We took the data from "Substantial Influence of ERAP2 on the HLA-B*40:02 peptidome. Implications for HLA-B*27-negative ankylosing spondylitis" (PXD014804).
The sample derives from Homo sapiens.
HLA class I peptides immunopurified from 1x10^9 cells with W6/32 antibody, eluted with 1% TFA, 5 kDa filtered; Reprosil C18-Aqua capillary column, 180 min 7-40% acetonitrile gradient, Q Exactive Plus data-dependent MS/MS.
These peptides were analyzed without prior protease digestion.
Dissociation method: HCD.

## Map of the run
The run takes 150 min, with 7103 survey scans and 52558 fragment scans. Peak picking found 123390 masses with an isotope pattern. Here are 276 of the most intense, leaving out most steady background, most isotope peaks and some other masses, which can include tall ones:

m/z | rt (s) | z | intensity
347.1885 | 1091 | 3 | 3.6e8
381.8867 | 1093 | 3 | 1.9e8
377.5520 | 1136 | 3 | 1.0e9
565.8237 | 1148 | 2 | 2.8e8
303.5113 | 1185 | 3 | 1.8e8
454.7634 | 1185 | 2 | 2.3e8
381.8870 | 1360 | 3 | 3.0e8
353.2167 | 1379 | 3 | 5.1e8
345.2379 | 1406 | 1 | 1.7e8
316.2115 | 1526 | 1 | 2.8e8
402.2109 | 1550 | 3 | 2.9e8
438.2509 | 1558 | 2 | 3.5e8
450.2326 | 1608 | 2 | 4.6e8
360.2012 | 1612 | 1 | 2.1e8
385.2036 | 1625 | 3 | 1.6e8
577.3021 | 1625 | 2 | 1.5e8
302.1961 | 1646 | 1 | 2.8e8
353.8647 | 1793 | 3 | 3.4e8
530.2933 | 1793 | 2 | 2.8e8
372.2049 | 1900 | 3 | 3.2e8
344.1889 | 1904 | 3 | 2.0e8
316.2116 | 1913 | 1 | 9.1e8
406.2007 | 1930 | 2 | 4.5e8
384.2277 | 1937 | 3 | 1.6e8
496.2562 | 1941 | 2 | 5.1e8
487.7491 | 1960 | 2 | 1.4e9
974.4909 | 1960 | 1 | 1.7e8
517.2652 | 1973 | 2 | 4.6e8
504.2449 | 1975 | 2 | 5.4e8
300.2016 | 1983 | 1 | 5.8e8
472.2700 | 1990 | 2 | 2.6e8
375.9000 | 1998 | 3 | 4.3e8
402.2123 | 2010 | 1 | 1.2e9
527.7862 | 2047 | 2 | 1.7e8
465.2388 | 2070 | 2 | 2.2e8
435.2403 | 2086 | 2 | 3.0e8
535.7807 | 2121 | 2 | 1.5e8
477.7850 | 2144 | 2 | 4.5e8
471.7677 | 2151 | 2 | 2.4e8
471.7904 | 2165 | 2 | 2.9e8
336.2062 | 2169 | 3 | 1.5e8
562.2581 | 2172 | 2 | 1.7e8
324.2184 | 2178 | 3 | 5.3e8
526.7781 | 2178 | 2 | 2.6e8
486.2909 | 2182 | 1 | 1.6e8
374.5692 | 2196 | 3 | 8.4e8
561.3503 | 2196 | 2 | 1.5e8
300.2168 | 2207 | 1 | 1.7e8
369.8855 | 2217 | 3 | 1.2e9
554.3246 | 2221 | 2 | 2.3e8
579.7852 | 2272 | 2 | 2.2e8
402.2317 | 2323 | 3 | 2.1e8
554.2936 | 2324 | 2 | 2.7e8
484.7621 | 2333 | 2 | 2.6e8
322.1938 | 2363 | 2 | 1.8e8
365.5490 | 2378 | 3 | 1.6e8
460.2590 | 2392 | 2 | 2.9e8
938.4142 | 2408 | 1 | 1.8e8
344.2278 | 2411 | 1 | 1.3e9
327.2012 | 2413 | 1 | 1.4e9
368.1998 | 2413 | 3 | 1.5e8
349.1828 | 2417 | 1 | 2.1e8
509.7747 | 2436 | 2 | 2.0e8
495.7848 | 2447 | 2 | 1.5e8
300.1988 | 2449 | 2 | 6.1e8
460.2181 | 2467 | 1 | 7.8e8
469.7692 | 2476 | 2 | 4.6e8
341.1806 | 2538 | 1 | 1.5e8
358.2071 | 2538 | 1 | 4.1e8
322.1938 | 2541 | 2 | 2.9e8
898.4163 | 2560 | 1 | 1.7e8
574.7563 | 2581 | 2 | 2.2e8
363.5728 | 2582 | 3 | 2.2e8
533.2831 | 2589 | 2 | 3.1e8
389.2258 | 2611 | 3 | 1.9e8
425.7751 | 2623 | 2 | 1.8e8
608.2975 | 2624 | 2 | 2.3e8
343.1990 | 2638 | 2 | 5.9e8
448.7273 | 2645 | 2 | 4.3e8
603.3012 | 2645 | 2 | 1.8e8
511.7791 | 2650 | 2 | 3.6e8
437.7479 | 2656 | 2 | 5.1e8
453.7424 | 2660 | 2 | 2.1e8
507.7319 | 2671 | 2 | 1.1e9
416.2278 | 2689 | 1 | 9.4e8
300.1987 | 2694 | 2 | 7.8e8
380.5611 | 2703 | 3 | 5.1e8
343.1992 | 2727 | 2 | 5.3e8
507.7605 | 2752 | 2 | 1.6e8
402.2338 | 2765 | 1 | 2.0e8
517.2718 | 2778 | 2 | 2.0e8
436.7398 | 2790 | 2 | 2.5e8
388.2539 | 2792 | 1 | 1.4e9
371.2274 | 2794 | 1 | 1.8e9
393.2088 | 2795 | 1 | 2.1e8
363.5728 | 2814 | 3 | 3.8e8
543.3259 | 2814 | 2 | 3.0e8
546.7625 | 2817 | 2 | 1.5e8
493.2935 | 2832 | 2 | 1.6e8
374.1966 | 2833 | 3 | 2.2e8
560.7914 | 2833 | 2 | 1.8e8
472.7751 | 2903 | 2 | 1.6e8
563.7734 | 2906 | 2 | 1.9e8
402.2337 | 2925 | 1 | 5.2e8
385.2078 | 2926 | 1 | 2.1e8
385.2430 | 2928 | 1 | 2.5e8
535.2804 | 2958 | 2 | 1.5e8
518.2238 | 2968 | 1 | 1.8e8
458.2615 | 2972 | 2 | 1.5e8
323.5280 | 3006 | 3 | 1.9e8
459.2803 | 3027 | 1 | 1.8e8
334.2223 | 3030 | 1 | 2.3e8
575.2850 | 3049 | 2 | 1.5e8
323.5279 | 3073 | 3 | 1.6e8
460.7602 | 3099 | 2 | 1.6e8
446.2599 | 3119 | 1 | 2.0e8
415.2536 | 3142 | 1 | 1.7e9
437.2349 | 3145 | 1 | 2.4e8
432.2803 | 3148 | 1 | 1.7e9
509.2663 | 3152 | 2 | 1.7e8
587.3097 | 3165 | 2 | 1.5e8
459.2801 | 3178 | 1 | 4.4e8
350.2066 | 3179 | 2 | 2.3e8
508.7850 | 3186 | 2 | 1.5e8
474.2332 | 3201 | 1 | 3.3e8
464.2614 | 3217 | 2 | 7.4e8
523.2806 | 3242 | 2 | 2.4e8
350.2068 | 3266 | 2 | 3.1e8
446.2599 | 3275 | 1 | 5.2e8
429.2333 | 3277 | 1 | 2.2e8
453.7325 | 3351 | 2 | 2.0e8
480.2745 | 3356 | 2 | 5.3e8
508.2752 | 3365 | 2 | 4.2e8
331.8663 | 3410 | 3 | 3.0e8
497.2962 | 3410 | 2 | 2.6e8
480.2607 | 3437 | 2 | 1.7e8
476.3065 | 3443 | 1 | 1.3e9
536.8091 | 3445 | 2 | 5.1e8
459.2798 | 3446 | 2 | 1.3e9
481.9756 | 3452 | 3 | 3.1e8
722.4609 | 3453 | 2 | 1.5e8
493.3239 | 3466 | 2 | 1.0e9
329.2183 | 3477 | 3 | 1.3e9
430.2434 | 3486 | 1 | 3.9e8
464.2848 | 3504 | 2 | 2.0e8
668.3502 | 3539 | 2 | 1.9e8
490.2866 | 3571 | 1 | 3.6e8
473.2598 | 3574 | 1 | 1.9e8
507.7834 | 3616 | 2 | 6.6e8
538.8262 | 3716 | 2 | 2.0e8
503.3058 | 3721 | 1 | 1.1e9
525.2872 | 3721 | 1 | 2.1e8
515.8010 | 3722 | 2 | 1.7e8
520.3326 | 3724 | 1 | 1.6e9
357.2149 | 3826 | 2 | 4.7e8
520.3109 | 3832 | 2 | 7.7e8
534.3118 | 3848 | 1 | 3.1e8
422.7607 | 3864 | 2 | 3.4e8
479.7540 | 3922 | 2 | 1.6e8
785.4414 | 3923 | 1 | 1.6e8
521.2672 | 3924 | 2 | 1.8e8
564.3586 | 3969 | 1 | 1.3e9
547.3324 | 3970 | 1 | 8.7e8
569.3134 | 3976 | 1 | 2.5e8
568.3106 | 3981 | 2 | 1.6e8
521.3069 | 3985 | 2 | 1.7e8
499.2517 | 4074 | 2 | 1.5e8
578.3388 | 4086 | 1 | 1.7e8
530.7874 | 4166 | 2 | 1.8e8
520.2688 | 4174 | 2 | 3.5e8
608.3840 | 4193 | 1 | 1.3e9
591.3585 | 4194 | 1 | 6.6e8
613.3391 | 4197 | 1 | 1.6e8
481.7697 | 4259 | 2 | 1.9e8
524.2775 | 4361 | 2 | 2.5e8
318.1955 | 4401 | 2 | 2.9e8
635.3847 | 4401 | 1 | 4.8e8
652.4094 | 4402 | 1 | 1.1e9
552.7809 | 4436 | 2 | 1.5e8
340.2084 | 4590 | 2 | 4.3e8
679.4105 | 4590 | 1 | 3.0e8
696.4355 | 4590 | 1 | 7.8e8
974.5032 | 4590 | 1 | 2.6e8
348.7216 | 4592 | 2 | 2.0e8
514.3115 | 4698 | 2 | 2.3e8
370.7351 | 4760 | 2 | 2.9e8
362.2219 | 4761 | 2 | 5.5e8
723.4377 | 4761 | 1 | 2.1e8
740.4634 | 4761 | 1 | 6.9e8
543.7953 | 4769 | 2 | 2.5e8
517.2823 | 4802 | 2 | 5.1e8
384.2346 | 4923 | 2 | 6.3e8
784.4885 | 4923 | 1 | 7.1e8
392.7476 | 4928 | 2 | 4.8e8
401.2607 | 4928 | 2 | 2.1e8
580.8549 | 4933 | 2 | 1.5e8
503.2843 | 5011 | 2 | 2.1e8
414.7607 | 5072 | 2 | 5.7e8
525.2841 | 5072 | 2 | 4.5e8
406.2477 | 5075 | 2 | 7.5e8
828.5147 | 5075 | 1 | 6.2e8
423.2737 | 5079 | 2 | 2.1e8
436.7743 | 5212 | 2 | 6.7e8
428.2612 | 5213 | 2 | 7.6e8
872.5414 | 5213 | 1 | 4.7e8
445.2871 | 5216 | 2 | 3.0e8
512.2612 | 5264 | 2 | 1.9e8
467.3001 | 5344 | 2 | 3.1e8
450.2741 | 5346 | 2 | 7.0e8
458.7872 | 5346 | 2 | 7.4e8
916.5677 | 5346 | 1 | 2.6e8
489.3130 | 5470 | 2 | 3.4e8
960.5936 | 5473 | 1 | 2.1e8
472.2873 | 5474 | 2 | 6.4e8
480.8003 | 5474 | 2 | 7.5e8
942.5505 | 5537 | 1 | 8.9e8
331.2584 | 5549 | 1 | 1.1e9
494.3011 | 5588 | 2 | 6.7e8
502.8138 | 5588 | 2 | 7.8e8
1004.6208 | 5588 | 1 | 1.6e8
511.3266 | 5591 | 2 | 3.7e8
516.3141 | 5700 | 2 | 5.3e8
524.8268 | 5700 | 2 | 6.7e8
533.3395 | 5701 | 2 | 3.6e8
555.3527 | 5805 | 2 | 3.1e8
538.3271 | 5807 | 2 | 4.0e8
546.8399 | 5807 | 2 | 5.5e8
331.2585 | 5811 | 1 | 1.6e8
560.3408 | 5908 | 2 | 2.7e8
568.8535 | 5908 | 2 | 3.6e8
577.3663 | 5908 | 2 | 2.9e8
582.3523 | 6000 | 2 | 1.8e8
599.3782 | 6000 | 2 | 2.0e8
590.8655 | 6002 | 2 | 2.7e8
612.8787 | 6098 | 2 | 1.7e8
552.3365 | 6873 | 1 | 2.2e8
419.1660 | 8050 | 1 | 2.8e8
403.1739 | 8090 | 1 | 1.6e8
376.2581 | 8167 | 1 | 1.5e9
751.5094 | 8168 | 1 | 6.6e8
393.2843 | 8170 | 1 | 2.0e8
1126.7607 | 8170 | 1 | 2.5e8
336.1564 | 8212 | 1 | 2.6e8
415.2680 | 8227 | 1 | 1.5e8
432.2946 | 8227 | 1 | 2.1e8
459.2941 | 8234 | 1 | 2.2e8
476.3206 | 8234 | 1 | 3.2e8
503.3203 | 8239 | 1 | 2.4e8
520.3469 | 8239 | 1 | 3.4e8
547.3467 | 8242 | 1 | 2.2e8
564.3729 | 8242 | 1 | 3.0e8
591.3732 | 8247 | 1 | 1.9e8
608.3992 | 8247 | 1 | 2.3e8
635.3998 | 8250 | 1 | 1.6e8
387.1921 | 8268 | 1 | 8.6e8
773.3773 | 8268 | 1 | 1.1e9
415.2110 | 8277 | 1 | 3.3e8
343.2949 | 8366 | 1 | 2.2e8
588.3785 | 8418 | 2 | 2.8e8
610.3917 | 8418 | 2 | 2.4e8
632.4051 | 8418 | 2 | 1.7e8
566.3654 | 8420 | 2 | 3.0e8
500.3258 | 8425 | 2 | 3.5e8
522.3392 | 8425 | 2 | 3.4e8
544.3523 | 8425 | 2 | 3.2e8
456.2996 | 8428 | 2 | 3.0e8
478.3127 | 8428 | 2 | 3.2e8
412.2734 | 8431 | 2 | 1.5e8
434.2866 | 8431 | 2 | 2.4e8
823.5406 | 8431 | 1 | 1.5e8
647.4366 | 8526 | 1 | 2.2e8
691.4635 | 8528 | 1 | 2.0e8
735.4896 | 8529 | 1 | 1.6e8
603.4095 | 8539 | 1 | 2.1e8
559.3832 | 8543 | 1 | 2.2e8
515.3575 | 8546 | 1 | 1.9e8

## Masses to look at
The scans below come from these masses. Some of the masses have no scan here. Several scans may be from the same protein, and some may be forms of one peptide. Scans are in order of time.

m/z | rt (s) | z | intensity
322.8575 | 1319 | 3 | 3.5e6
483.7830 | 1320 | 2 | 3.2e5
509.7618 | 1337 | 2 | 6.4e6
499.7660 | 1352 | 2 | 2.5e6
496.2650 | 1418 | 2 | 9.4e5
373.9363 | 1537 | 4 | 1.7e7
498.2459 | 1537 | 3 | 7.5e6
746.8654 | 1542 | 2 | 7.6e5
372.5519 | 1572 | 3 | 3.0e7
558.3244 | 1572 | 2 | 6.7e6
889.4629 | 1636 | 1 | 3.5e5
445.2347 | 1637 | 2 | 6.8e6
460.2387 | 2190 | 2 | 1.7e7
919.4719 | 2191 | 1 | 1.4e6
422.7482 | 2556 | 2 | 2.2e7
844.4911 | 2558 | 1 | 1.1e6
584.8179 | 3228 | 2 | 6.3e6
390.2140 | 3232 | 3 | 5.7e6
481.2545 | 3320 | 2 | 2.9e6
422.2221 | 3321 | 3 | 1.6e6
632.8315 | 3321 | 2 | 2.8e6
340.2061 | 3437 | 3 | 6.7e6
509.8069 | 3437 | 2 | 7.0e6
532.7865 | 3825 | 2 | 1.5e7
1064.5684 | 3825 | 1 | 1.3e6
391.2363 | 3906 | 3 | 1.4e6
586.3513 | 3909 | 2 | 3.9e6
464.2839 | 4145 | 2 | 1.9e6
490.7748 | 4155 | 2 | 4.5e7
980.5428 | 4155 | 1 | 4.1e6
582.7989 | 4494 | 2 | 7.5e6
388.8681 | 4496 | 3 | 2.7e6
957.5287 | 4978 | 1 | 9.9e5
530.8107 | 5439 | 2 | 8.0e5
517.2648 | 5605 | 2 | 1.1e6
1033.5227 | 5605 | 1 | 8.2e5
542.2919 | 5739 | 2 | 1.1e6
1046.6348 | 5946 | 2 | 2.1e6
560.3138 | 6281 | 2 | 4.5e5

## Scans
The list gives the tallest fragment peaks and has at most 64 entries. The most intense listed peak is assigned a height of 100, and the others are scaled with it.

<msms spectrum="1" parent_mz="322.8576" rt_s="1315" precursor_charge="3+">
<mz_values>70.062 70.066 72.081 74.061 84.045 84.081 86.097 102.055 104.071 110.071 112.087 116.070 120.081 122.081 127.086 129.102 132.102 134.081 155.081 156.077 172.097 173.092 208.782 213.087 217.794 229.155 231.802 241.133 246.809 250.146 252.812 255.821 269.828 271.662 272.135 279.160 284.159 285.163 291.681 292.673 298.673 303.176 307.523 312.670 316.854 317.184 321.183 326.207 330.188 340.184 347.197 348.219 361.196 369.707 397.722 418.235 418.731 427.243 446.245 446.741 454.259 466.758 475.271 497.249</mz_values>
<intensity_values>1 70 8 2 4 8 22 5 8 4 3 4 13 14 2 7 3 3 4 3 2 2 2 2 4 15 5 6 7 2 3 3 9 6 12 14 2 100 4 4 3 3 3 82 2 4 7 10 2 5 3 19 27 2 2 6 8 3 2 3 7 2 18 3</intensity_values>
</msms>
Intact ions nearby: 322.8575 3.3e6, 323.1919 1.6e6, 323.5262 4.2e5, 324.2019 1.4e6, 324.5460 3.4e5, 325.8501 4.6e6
Explained peaks: 132.102: y1, 229.155: y2, 326.207: y3, 348.219: y6²⁺, 272.135: b2, 292.673: b4²⁺, 321.183: b5²⁺, 369.707: b6²⁺, 418.235: b7²⁺, 284.159: b4-NH3²⁺, 312.670: b5-NH3²⁺, 361.196: b6-NH3²⁺, 316.854: parent-H2O³⁺, 317.184: parent-NH3³⁺, 127.086: int GP-CO, 155.081: int GP, 70.066: imm(P), 86.097: imm(L/I), 112.087: imm(R-NH3)
Putative IDs:
* RDRRGPPL (prob. 0.98)
Protein: Eukaryotic translation initiation factor 3 subunit A (EIF3A, Q14152)

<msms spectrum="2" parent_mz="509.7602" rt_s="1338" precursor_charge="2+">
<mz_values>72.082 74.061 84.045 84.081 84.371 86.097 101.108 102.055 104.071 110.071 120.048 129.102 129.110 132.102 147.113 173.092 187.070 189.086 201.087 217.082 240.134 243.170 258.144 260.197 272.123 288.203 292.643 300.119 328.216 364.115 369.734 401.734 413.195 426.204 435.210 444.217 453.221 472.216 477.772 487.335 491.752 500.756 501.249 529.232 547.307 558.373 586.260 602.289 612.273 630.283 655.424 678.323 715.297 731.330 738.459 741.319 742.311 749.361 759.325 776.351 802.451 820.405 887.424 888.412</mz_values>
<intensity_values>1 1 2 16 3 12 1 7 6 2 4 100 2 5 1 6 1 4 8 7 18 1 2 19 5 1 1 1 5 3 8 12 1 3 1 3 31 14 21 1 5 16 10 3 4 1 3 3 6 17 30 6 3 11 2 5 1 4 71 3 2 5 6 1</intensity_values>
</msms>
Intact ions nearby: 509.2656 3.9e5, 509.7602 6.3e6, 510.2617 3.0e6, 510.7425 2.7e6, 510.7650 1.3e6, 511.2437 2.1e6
Explained peaks: 132.102: y1, 260.197: y2, 547.307: y5, 472.216: b4, 529.232: b5, 630.283: b6, 759.325: b7, 887.424: b8, 444.217: b8²⁺, 243.170: y2-NH3, 612.273: b6-H2O, 741.319: b7-H2O, 742.311: b7-NH3, 435.210: b8-H2O²⁺, 602.289: a6, 731.330: a7, 500.756: parent-H2O²⁺, 501.249: parent-NH3²⁺, 74.061: imm(T), 84.045: imm(E-H2O), 84.081: imm(K-NH3), 86.097: imm(L/I), 101.108: imm(K), 102.055: imm(E)
Putative IDs:
* READGTEKL (prob. 0.98)
Protein: Sacsin (SACS, Q9NZJ4)
Probable co-eluting peptide: SEM(ox)PAAKRL, 2+, precursor 509.77. Ions: 217.082: b2, 288.203: y2, 364.115: b3, 487.335: y4, 558.373: y5, 655.424: y6

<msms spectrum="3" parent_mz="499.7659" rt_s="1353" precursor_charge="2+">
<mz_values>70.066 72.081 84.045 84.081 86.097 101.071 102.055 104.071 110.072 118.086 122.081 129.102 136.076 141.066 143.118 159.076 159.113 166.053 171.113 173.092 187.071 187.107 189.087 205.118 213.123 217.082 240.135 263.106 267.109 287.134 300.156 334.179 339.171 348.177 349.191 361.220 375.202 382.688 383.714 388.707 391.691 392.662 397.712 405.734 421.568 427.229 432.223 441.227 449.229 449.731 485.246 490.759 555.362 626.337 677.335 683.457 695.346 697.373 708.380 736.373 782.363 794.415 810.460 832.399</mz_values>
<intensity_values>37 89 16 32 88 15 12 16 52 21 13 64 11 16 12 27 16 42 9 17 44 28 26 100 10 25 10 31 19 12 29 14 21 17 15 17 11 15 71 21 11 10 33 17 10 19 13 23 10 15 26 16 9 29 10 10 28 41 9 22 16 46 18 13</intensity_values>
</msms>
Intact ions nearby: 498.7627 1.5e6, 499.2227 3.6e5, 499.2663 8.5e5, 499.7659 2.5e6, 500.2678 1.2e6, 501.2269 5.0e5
Explained peaks: 118.086: y1, 205.118: y2, 267.109: b2, 695.346: b6, 348.177: b6²⁺, 794.415: b7, 397.712: b7²⁺, 441.227: b8²⁺, 187.107: y2-H2O, 677.335: b6-H2O, 339.171: b6-H2O²⁺, 388.707: b7-H2O²⁺, 432.223: b8-H2O²⁺, 490.759: parent-H2O²⁺, 72.081: imm(V), 84.045: imm(E-H2O), 84.081: imm(K-NH3), 101.071: imm(Q), 102.055: imm(E), 110.072: imm(H)
Putative IDs:
* HEKQTAVSV (prob. 0.99)
Protein: Protein PRRC1 (PRRC1, Q96M27)

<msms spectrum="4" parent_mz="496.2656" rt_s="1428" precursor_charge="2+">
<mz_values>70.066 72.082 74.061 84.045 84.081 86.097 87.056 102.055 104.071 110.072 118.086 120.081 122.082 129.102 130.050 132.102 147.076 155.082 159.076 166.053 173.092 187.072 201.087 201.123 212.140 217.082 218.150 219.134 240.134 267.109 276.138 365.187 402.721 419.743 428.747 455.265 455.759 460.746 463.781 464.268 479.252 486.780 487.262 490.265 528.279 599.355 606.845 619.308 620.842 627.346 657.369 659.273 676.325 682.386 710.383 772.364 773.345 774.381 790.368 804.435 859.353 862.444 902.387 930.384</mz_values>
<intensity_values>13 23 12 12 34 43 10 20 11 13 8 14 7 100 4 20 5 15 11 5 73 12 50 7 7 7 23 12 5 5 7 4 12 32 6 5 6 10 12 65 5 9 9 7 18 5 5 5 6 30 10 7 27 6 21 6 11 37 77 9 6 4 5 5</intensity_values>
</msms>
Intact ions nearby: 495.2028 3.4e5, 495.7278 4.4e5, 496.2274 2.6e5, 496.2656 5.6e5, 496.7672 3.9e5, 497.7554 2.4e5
Explained peaks: 218.150: y2, 365.187: y3, 528.279: b4, 627.346: b5, 774.381: b6, 201.123: y2-NH3, 710.383: b6-CH4SO, 599.355: a5, 464.268: parent-CH4SO²⁺, 487.262: parent-H2O²⁺, 72.082: imm(V), 84.045: imm(E-H2O), 84.081: imm(K-NH3), 86.097: imm(L/I), 102.055: imm(E)
Putative IDs:
* REIEVM(ox)KA (prob. 0.90)
Protein: Copper homeostasis protein cutC homolog (CUTC, Q9NTM9)

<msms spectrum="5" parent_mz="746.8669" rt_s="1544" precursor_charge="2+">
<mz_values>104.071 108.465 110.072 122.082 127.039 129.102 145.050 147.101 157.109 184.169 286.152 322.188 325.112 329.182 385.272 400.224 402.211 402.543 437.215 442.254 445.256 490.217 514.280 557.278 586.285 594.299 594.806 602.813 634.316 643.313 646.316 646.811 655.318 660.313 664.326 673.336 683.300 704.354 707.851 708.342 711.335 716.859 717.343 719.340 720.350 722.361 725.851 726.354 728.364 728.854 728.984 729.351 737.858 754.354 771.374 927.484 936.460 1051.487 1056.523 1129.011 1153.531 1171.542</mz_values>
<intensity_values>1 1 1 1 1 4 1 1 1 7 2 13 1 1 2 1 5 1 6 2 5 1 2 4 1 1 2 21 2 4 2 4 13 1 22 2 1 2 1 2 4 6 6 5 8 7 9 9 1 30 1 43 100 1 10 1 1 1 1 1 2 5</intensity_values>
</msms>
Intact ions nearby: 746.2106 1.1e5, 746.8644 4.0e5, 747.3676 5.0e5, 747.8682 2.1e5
Explained peaks: 322.188: y2, 437.215: y3, 722.361: y5, 936.460: y7, 1051.487: y8, 286.152: b2, 442.254: b3, 557.278: b4, 771.374: b6, 927.484: b7, 1056.523: b8, 1171.542: b9, 586.285: b9²⁺, 664.326: b10²⁺, 704.354: y5-H2O, 660.313: y10-NH3²⁺, 754.354: b6-NH3, 1153.531: b9-H2O, 655.318: b10-H2O²⁺, 737.858: parent-H2O²⁺
Putative IDs:
* RERDVDREDRF (prob. 0.99)
Protein: Eukaryotic translation initiation factor 3 subunit A (EIF3A, Q14152)

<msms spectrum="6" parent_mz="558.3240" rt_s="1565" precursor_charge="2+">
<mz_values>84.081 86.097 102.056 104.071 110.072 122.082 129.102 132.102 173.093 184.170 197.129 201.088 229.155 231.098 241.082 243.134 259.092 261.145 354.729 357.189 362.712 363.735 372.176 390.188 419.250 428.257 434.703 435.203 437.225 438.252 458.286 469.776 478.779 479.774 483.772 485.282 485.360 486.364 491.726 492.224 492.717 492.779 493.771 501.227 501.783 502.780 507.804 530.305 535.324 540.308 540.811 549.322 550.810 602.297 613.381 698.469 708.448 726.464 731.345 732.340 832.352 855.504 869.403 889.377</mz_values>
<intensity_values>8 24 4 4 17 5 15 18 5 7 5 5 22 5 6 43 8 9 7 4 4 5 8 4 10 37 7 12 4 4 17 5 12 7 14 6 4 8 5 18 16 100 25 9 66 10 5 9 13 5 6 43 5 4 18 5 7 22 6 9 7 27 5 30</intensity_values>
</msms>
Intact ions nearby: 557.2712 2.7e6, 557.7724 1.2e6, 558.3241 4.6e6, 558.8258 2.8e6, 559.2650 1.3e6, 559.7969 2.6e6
Explained peaks: 132.102: y1, 261.145: y2, 390.188: y3, 458.286: y7²⁺, 201.088: b2, 357.189: b3, 485.282: b4, 613.381: b5, 726.464: b6, 363.735: b6²⁺, 855.504: b7, 428.257: b7²⁺, 492.779: b8²⁺, 243.134: y2-H2O, 372.176: y3-H2O, 708.448: b6-H2O, 354.729: b6-H2O²⁺, 419.250: b7-H2O²⁺, 483.772: b8-H2O²⁺, 173.093: a2, 698.469: a6, 549.322: parent-H2O²⁺, 231.098: int EE-CO, 241.082: int EE-H2O, 259.092: int EE, 84.081: imm(K-NH3), 86.097: imm(L/I), 102.056: imm(E)
Putative IDs:
* AERKKIEEL (prob. 0.99)
Protein: Pre-mRNA-splicing factor CWC25 homolog (CWC25, Q9NXE8)

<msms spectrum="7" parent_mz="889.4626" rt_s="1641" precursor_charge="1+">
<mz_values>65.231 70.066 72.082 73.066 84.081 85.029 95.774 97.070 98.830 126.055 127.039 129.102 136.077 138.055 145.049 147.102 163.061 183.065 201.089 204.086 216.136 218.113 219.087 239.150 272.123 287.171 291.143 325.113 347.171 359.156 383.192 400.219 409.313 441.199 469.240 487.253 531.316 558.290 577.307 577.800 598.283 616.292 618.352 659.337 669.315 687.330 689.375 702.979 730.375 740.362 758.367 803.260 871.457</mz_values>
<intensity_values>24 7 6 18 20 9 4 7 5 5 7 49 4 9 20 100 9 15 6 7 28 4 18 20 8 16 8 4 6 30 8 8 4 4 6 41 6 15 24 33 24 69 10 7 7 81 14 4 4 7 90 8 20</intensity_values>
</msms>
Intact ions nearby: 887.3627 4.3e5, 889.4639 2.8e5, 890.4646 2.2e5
Explained peaks: 531.316: y5, 618.352: y6, 689.375: y7, 201.089: b2, 272.123: b3, 359.156: b4, 487.253: b5, 616.292: b6, 687.330: b7, 758.367: b8, 469.240: b5-H2O, 598.283: b6-H2O, 669.315: b7-H2O, 740.362: b8-H2O, 659.337: a7, 730.375: a8, 871.457: parent-H2O, 216.136: int SK, 287.171: int ASK, 400.219: int KEAA, 84.081: imm(K-NH3)
Putative IDs:
* AEASKEAAL (prob. 0.99)
Protein: HAUS augmin-like complex subunit 8 (HAUS8, Q9BT25)

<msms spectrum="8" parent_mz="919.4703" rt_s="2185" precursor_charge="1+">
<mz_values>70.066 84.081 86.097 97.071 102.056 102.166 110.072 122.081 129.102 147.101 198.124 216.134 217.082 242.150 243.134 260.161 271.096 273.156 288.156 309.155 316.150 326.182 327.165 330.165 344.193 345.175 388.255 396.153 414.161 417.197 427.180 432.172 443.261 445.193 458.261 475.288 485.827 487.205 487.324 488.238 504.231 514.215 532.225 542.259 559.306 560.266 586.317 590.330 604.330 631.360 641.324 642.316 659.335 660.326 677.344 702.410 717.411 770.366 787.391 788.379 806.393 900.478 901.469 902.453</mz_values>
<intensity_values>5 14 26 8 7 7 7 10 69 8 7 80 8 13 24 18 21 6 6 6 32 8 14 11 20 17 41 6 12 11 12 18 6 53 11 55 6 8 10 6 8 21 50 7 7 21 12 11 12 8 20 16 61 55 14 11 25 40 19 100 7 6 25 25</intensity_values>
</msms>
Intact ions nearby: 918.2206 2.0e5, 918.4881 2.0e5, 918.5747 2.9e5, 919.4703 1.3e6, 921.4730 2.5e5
Explained peaks: 260.161: y2, 388.255: y3, 475.288: y4, 604.330: y5, 717.411: y6, 316.150: b3, 445.193: b4, 532.225: b5, 660.326: b6, 788.379: b7, 242.150: y2-H2O, 458.261: y4-NH3, 586.317: y5-H2O, 427.180: b4-H2O, 514.215: b5-H2O, 770.366: b7-H2O, 288.156: a3, 417.197: a4, 504.231: a5, 901.469: parent-H2O, 902.453: parent-NH3, 198.124: int SK-H2O, 216.134: int SK, 217.082: int ES, 243.134: int LE, 326.182: int SKQ-H2O, 327.165: int ESK-H2O, 330.165: int LES, 344.193: int SKQ, 345.175: int ESK, 84.081: imm(K-NH3), 86.097: imm(L/I), 102.056: imm(E)
Putative IDs:
* SDLESKQL (prob. 0.99)
Protein: Choline kinase alpha (CHKA, P35790)

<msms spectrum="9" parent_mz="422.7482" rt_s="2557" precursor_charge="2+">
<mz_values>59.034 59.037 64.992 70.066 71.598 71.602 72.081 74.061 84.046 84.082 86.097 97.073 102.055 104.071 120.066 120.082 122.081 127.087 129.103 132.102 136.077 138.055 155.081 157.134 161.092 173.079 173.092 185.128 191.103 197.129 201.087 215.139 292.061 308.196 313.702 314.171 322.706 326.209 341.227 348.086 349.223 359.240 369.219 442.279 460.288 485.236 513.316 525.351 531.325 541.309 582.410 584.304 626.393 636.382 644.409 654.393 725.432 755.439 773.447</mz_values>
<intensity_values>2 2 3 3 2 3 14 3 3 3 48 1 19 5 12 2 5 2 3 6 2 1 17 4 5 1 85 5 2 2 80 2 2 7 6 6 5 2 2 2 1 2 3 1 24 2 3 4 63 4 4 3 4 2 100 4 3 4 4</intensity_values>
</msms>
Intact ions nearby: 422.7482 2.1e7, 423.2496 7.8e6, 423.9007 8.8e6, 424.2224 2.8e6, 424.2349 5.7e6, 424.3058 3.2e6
Explained peaks: 120.066: y1, 191.103: y2, 460.288: y4, 531.325: y5, 644.409: y6, 322.706: y6²⁺, 773.447: y7, 201.087: b2, 314.171: b3, 541.309: b5, 654.393: b6, 725.432: b7, 102.055: y1-H2O, 442.279: y4-H2O, 513.316: y5-H2O, 626.393: y6-H2O, 313.702: y6-H2O²⁺, 755.439: y7-H2O, 636.382: b6-H2O, 173.092: a2, 157.134: int LA-CO, 185.128: int LA, 341.227: int LAR, 74.061: imm(T), 84.046: imm(E-H2O), 86.097: imm(L/I)
Putative IDs:
* AELARIAT (prob. 0.99)
Protein: Perilipin-3 (PLIN3, O60664)

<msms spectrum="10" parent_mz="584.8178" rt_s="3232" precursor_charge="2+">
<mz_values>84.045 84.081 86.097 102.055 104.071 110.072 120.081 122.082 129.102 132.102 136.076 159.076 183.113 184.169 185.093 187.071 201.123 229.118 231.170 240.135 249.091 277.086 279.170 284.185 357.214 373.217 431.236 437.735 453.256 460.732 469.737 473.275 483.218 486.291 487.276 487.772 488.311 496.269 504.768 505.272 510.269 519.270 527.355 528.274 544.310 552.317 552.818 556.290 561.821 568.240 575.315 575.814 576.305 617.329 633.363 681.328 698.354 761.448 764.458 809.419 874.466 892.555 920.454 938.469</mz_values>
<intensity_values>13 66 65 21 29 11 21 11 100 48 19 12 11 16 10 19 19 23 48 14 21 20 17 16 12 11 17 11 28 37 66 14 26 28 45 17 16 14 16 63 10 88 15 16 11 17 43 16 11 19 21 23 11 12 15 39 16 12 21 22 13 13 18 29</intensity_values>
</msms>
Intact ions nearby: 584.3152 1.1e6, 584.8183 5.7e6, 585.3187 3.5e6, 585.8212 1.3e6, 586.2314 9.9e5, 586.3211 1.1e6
Explained peaks: 132.102: y1, 231.170: y2, 488.311: y4, 764.458: y6, 892.555: y7, 277.086: b2, 568.240: b4, 681.328: b5, 809.419: b6, 938.469: b7, 469.737: b7²⁺, 519.270: b8²⁺, 617.329: b5-CH4SO, 874.466: b7-CH4SO, 920.454: b7-H2O, 460.732: b7-H2O²⁺, 510.269: b8-H2O²⁺, 249.091: a2, 552.818: parent-CH4SO²⁺, 575.814: parent-H2O²⁺, 576.305: parent-NH3²⁺, 201.123: int EV-CO, 229.118: int EV, 357.214: int KEV, 84.045: imm(E-H2O), 84.081: imm(K-NH3), 86.097: imm(L/I), 102.055: imm(E), 136.076: imm(Y)
Putative IDs:
* M(ox)EKYLKEVL (prob. 0.99)
Protein: Choline kinase alpha (CHKA, P35790)

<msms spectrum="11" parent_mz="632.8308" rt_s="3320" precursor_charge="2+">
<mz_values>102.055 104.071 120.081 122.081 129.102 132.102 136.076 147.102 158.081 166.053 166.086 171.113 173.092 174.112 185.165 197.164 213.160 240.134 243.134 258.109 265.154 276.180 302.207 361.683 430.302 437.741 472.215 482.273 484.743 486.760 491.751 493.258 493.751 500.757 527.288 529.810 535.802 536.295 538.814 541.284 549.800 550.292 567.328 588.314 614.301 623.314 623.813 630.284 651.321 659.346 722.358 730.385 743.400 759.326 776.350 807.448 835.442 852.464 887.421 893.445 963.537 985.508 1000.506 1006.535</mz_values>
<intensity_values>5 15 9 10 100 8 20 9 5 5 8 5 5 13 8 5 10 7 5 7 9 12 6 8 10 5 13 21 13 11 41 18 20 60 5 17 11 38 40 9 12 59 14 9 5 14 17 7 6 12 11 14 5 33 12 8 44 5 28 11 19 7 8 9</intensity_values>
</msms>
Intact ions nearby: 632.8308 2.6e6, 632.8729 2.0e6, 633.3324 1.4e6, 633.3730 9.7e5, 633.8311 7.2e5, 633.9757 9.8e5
Against scan 2, this peptide measures about 246.14 Da heavier. Recurring here: scan 2's b4, b6, b7 and b8.
Explained peaks: 166.086: y1, 265.154: y2, 472.215: b4, 630.284: b6, 759.326: b7, 887.421: b8, 1000.506: b9, 500.757: b9²⁺, 550.292: b10²⁺, 491.751: b9-H2O²⁺, 541.284: b10-H2O²⁺, 102.055: imm(E), 120.081: imm(F)
Putative IDs:
* READGTEKLVF (prob. 0.99)
Protein: Sacsin (SACS, Q9NZJ4)

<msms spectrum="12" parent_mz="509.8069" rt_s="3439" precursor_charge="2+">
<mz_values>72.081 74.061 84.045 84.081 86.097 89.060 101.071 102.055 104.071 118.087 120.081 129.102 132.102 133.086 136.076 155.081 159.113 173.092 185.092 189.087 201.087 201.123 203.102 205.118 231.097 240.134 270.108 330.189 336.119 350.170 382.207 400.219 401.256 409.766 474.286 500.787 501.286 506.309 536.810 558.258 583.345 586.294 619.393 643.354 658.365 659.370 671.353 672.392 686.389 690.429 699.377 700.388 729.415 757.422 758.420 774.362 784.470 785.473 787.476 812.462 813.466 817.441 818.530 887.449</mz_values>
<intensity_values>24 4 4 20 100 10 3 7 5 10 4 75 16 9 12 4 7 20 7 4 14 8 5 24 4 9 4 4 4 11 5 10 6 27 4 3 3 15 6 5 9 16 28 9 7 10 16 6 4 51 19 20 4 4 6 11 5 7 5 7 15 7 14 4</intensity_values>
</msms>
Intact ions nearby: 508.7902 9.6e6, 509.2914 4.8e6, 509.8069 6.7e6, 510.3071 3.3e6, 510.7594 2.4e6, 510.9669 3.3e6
Explained peaks: 132.102: y1, 506.309: y4, 619.393: y5, 690.429: y6, 818.530: y7, 409.766: y7²⁺, 474.286: y8²⁺, 201.087: b2, 400.219: b4, 401.256: y7-NH3²⁺, 382.207: b4-H2O, 173.092: a2, 84.045: imm(E-H2O), 84.081: imm(K-NH3), 86.097: imm(L/I), 102.055: imm(E), 120.081: imm(F)
Putative IDs:
* AEKALFRAL (prob. 0.99)
Protein: Nucleolar protein 58 (NOP58, Q9Y2X3) (or a close relative)

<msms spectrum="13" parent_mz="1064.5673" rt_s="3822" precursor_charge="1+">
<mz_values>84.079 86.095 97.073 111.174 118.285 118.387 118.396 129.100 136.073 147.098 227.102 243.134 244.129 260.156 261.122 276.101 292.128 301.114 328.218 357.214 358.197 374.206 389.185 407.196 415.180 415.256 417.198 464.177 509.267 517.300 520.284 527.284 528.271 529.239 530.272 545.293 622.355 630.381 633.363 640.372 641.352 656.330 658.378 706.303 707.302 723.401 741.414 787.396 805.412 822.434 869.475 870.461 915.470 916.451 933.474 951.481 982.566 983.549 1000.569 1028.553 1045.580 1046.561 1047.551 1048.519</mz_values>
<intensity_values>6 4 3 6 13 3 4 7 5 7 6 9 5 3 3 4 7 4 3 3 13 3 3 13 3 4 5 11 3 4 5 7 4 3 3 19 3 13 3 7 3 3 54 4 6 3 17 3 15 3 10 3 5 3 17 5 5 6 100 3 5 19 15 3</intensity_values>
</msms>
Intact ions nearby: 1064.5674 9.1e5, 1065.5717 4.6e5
Explained peaks: 407.196: y3, 520.284: y4, 633.363: y5, 244.129: b2, 545.293: b5, 658.378: b6, 805.412: b7, 933.474: b8, 389.185: y3-H2O, 415.180: b4-NH3, 527.284: b5-H2O, 528.271: b5-NH3, 640.372: b6-H2O, 641.352: b6-NH3, 741.414: b7-CH4SO, 787.396: b7-H2O, 869.475: b8-CH4SO, 916.451: b8-NH3, 517.300: a5, 630.381: a6, 1000.569: parent-CH4SO, 1046.561: parent-H2O, 415.256: int STLI, 417.198: int DSTL, 84.079: imm(K-NH3), 86.095: imm(L/I)
Putative IDs:
* KDSTLIM(ox)QL (prob. 0.99)
Protein: 14-3-3 protein zeta/delta (YWHAZ, P63104) (or a close relative)

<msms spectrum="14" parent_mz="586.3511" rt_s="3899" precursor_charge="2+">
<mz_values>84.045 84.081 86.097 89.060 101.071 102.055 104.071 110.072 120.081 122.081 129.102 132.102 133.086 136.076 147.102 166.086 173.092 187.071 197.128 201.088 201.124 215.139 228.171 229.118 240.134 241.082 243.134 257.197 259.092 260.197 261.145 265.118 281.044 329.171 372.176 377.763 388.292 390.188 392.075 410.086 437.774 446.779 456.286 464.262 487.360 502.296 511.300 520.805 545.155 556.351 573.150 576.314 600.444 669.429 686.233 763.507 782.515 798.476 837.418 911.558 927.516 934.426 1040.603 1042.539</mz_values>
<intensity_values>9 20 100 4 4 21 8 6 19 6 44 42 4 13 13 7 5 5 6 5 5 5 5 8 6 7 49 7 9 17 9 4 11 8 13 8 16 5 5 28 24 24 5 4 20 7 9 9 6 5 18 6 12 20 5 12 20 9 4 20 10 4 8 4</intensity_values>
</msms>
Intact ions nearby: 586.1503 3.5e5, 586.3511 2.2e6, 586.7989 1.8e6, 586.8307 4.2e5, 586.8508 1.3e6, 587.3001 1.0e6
Explained peaks: 132.102: y1, 261.145: y2, 390.188: y3, 556.351: b5, 669.429: b6, 782.515: b7, 911.558: b8, 456.286: b8²⁺, 1040.603: b9, 520.805: b9²⁺, 243.134: y2-H2O, 372.176: y3-H2O, 240.134: b2-H2O, 84.045: imm(E-H2O), 84.081: imm(K-NH3), 86.097: imm(L/I), 102.055: imm(E)
Putative IDs:
* KEKVAIIEEL (prob. 0.98)
Protein: N-alpha-acetyltransferase 15, NatA auxiliary subunit (NAA15, Q9BXJ9)

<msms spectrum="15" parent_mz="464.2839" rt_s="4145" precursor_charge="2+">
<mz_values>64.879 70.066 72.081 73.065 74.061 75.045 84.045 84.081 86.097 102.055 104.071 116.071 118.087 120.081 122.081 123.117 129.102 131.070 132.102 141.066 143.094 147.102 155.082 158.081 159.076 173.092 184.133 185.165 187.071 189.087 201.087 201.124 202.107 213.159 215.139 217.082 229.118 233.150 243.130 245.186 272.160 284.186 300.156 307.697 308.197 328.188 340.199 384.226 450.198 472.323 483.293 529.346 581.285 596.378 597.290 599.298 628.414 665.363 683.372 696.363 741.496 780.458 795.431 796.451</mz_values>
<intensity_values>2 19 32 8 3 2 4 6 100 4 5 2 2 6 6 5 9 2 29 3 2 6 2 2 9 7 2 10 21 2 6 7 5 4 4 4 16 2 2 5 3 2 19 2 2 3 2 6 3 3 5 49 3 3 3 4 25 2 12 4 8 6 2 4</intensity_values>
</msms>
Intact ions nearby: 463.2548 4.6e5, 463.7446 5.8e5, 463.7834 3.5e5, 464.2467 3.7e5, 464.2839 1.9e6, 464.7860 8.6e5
Explained peaks: 132.102: y1, 245.186: y2, 472.323: y4, 529.346: y5, 628.414: y6, 741.496: y7, 187.071: b2, 300.156: b3, 159.076: a2, 272.160: a3, 185.165: int LV-CO, 213.159: int LV, 72.081: imm(V), 84.045: imm(E-H2O), 86.097: imm(L/I), 102.055: imm(E)
Putative IDs:
* GELVGARLI (prob. 0.95)
Protein: Nucleolar protein 58 (NOP58, Q9Y2X3)

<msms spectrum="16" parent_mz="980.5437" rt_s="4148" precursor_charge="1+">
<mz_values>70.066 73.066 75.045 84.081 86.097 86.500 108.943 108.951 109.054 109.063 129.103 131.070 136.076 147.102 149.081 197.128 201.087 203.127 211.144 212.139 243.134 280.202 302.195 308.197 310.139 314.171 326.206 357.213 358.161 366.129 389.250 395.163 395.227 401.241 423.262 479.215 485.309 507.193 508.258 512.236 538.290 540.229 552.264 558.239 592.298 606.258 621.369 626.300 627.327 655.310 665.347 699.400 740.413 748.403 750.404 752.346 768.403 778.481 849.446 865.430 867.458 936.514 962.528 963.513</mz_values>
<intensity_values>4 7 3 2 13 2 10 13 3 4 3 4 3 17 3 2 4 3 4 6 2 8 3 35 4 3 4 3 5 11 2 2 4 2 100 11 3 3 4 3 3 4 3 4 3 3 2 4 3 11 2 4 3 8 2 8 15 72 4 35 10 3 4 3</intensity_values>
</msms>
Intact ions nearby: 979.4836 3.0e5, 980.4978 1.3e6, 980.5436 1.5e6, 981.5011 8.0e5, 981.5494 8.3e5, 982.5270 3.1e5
Explained peaks: 389.250: y3, 778.481: y6, 366.129: b3, 479.215: b4, 592.298: b5, 748.403: b6, 849.446: b7, 485.309: y4-NH3, 962.528: parent-H2O, 963.513: parent-NH3, 86.097: imm(L/I), 136.076: imm(Y)
Putative IDs:
* SDYIIRTL (prob. 0.99)
Protein: Tyrosine-protein phosphatase non-receptor type 22 (PTPN22, Q9Y2R2)
Probable co-eluting peptide: AEIEDPPIP, 1+, precursor 980.50. Ions: 201.087: b2, 314.171: b3, 326.206: y3, 423.262: y4, 538.290: y5, 558.239: b5, 752.346: b7, 865.430: b8

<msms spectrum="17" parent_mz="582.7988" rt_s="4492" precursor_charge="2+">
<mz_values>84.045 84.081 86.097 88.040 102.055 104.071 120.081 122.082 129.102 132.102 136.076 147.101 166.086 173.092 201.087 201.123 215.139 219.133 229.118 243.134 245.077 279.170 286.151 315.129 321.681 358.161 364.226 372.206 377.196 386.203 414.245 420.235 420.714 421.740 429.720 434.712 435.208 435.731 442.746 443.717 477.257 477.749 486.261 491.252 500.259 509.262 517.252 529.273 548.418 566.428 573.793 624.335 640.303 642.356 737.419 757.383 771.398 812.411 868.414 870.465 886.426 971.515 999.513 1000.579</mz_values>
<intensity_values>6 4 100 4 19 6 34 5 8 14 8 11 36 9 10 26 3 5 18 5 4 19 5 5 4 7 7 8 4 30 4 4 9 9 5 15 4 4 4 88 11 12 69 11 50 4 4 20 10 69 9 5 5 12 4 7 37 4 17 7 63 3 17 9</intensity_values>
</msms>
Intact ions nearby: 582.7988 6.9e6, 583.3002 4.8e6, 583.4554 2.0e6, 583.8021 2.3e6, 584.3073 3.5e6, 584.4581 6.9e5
Explained peaks: 166.086: y1, 279.170: y2, 286.151: b2, 414.245: b3, 529.273: b4, 642.356: b5, 321.681: b5²⁺, 771.398: b6, 386.203: b6²⁺, 886.426: b7, 443.717: b7²⁺, 999.513: b8, 500.259: b8²⁺, 377.196: b6-H2O²⁺, 868.414: b7-H2O, 434.712: b7-H2O²⁺, 491.252: b8-H2O²⁺, 971.515: a8, 573.793: parent-H2O²⁺, 201.123: int DL-CO, 215.139: int LE-CO, 229.118: int DL, 243.134: int LE, 245.077: int ED, 358.161: int DLE, 84.045: imm(E-H2O), 84.081: imm(K-NH3), 86.097: imm(L/I), 88.040: imm(D), 102.055: imm(E), 120.081: imm(F)
Putative IDs:
* REKDLEDLF (prob. 0.99)
Protein: Serine/arginine-rich splicing factor 9 (SRSF9, Q13242)

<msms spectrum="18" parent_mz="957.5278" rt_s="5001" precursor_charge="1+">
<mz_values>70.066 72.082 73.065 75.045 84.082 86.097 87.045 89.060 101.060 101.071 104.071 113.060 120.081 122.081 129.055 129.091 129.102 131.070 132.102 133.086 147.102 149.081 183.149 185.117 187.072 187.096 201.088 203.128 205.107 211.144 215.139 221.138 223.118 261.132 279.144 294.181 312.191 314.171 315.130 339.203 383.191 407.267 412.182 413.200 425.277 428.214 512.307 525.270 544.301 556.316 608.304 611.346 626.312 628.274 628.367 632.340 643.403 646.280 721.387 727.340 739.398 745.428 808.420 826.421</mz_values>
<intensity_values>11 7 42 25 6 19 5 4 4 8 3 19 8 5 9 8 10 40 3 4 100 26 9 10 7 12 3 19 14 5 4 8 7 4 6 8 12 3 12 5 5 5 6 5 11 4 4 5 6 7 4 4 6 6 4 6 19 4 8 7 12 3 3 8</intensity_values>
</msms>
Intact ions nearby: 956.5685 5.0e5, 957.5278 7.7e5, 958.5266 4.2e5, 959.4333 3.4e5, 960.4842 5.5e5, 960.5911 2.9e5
Explained peaks: 132.102: y1, 643.403: y6, 187.072: b2, 315.130: b3, 412.182: b4, 525.270: b5, 626.312: b6, 739.398: b7, 608.304: b6-H2O, 721.387: b7-H2O, 808.420: b8-H2O, 70.066: imm(P), 86.097: imm(L/I), 101.071: imm(Q)
Putative IDs:
* GEQPITLSI (prob. 0.99)
Protein: E3 ubiquitin-protein ligase UBR2 (UBR2, Q8IWV8)

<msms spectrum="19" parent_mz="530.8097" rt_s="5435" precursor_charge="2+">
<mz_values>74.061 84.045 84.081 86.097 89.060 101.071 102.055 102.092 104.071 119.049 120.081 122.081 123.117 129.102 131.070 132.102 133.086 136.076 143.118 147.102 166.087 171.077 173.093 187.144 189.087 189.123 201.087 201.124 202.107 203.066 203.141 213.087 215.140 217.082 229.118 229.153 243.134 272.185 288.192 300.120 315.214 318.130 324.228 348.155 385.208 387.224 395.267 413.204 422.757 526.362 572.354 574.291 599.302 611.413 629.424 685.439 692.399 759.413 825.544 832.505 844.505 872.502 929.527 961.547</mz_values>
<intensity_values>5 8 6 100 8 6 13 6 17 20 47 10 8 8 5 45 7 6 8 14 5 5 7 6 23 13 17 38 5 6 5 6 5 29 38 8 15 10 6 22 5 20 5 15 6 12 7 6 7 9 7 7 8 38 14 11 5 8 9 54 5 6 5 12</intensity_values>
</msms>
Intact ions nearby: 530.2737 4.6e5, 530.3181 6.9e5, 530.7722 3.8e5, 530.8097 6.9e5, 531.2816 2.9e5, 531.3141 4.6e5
Explained peaks: 132.102: y1, 189.123: y2, 572.354: y5, 685.439: y6, 832.505: y7, 961.547: y8, 229.118: b2, 759.413: b6, 872.502: b7, 929.527: b8, 201.124: a2, 844.505: a7, 84.045: imm(E-H2O), 86.097: imm(L/I), 102.055: imm(E), 120.081: imm(F)
Putative IDs:
* VEFLRNIGL (prob. 0.99)
Protein: Sacsin (SACS, Q9NZJ4)

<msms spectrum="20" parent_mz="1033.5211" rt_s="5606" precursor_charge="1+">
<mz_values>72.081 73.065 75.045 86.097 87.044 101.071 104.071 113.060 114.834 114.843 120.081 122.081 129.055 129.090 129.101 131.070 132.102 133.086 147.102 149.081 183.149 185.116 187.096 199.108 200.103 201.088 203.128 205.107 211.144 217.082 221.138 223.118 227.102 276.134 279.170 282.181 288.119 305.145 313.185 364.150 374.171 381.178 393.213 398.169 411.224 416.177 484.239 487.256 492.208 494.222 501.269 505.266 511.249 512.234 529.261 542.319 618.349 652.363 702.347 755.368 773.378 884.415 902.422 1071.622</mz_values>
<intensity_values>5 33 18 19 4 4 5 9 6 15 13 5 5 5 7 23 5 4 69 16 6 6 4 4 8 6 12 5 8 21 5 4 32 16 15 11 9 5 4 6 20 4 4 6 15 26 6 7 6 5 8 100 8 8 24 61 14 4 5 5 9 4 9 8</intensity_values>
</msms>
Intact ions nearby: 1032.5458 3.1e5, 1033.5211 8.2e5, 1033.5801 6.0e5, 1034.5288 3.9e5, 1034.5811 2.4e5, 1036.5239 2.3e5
Explained peaks: 132.102: y1, 279.170: y2, 505.266: y4, 618.349: y5, 217.082: b2, 288.119: b3, 416.177: b4, 529.261: b5, 902.422: b8, 487.256: y4-H2O, 398.169: b4-H2O, 511.249: b5-H2O, 512.234: b5-NH3, 884.415: b8-H2O, 501.269: a5, 313.185: int AQL, 374.171: int PEF, 86.097: imm(L/I), 101.071: imm(Q), 120.081: imm(F)
Putative IDs:
* SEAQLPEFL (prob. 0.99)
Protein: Sacsin (SACS, Q9NZJ4)

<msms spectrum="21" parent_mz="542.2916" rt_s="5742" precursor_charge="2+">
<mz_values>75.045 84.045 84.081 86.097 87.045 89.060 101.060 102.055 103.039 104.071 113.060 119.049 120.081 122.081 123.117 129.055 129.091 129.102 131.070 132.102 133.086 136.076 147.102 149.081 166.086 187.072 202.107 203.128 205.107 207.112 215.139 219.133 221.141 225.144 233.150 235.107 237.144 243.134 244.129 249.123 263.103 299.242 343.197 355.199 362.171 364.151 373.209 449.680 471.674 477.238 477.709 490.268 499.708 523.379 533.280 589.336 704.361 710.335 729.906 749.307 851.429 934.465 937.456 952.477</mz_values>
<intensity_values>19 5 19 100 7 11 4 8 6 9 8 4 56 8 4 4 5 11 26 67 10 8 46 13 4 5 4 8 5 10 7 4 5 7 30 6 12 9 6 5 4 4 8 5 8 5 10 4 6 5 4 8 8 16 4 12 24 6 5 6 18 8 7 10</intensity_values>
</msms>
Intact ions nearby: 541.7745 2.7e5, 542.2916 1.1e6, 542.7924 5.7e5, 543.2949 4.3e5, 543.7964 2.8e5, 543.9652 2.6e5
Explained peaks: 132.102: y1, 233.150: y2, 244.129: b2, 343.197: b3, 490.268: b4, 589.336: b5, 704.361: b6, 851.429: b7, 952.477: b8, 215.139: y2-H2O, 477.238: y4-H2O, 934.465: b8-H2O, 533.280: parent-H2O²⁺, 235.107: int DF-CO, 249.123: int FT, 263.103: int DF, 362.171: int DVF, 364.151: int DFT, 84.081: imm(K-NH3), 86.097: imm(L/I), 120.081: imm(F)
Putative IDs:
* KDVFVDFTL (prob. 0.99)
Protein: KRAB domain-containing protein 4 (KRBOX4, Q5JUW0) (or a close relative)

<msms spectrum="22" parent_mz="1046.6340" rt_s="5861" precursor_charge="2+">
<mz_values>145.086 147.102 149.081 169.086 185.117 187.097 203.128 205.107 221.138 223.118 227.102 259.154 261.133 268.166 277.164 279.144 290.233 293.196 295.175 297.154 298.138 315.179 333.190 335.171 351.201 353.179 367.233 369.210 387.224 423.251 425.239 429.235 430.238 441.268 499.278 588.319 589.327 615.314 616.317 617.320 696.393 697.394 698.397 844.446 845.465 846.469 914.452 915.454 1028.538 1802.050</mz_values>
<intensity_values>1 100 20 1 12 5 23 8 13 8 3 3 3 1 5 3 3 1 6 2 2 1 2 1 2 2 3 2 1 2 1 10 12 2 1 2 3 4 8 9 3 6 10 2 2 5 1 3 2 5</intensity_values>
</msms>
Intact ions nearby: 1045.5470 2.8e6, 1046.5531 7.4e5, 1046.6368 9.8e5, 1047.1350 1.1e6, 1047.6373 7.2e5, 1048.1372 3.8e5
Explained peaks: none made
Putative IDs: unassigned

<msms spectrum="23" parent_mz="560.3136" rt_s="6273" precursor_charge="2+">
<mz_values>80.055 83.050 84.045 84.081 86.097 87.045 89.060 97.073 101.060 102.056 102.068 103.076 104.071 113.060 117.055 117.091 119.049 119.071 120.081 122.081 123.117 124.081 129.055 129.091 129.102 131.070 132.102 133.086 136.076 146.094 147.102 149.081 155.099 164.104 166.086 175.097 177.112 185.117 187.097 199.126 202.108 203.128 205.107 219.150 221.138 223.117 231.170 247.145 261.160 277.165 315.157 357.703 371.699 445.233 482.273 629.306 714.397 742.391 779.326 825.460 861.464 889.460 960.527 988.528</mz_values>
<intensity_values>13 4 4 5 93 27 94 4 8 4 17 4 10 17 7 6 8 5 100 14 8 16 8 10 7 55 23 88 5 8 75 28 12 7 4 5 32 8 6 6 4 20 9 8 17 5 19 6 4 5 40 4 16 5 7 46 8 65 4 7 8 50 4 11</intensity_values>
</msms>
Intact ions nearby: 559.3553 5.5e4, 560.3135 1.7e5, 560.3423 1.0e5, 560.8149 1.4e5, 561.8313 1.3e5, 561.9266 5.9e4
Explained peaks: 132.102: y1, 231.170: y2, 482.273: b4, 629.306: b5, 315.157: b5²⁺, 742.391: b6, 371.699: b6²⁺, 889.460: b7, 445.233: b7²⁺, 988.528: b8, 825.460: b7-CH4SO, 714.397: a6, 861.464: a7, 960.527: a8, 86.097: imm(L/I), 120.081: imm(F)
Putative IDs:
* RDPLM(ox)IFVL (prob. 0.80)
* none of these (prob. 0.20)
Protein: Sacsin (SACS, Q9NZJ4), if the peptide is right

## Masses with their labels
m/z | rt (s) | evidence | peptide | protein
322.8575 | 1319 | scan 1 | RDRRGPPL | EIF3A
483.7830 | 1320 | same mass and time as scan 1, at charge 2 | RDRRGPPL | EIF3A
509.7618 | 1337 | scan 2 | READGTEKL | SACS
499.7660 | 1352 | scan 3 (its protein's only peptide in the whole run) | HEKQTAVSV | PRRC1 (rests on one peptide)
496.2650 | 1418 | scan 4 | REIEVM(ox)KA | CUTC
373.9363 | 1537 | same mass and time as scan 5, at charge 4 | RERDVDREDRF | EIF3A
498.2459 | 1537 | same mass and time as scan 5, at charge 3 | RERDVDREDRF | EIF3A
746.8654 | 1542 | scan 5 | RERDVDREDRF | EIF3A
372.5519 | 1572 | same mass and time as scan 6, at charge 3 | AERKKIEEL | CWC25
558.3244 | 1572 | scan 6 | AERKKIEEL | CWC25
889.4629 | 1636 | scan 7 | AEASKEAAL | HAUS8
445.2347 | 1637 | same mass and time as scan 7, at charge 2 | AEASKEAAL | HAUS8
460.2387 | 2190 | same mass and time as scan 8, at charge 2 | SDLESKQL | CHKA
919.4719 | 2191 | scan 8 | SDLESKQL | CHKA
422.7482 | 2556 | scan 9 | AELARIAT | PLIN3
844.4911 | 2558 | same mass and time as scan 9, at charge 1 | AELARIAT | PLIN3
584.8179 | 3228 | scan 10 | M(ox)EKYLKEVL | CHKA
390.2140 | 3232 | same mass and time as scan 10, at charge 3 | M(ox)EKYLKEVL | CHKA
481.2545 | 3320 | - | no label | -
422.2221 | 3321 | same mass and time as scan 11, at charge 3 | READGTEKLVF | SACS
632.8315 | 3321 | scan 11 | READGTEKLVF | SACS
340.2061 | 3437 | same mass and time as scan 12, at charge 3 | AEKALFRAL | NOP58 (or a close relative)
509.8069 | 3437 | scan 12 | AEKALFRAL | NOP58 (or a close relative)
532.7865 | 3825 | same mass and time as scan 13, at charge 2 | KDSTLIM(ox)QL | YWHAZ (or a close relative)
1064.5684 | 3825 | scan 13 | KDSTLIM(ox)QL | YWHAZ (or a close relative)
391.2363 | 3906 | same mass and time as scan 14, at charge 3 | KEKVAIIEEL | NAA15
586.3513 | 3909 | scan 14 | KEKVAIIEEL | NAA15
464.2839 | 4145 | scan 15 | GELVGARLI | NOP58
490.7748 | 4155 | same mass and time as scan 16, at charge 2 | SDYIIRTL | PTPN22
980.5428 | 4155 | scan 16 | SDYIIRTL | PTPN22
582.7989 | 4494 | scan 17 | REKDLEDLF | SRSF9
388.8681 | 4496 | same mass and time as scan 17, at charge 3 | REKDLEDLF | SRSF9
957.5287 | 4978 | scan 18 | GEQPITLSI | UBR2
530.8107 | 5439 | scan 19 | VEFLRNIGL | SACS
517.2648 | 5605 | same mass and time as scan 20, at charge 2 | SEAQLPEFL | SACS
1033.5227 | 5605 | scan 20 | SEAQLPEFL | SACS
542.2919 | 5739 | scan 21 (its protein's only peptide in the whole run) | KDVFVDFTL | KRBOX4 (or a close relative) (rests on one peptide)
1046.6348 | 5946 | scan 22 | no label | -
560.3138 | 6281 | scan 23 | RDPLM(ox)IFVL (uncertain) | SACS, if the peptide is right

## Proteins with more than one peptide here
- Scans 1 and 5: 2 peptides of Eukaryotic translation initiation factor 3 subunit A (EIF3A, Q14152). These scans cover residues 1229-1239 and 1293-1300 of its 1382 residues.
- Scans 2, 11, 19 and 20: 4 peptides of Sacsin (SACS, Q9NZJ4). These scans cover residues 321-331, 832-840 and 3583-3591 of its 4579 residues. Scan 23 may belong here too.
- Scans 8 and 10: 2 peptides of Choline kinase alpha (CHKA, P35790). These scans cover residues 41-48 and 253-261 of its 457 residues.
- Scans 12 and 15: 2 peptides of Nucleolar protein 58 (NOP58, Q9Y2X3). These scans cover residues 291-299 and 321-329 of its 529 residues. 1 of the peptides could also come from a close relative.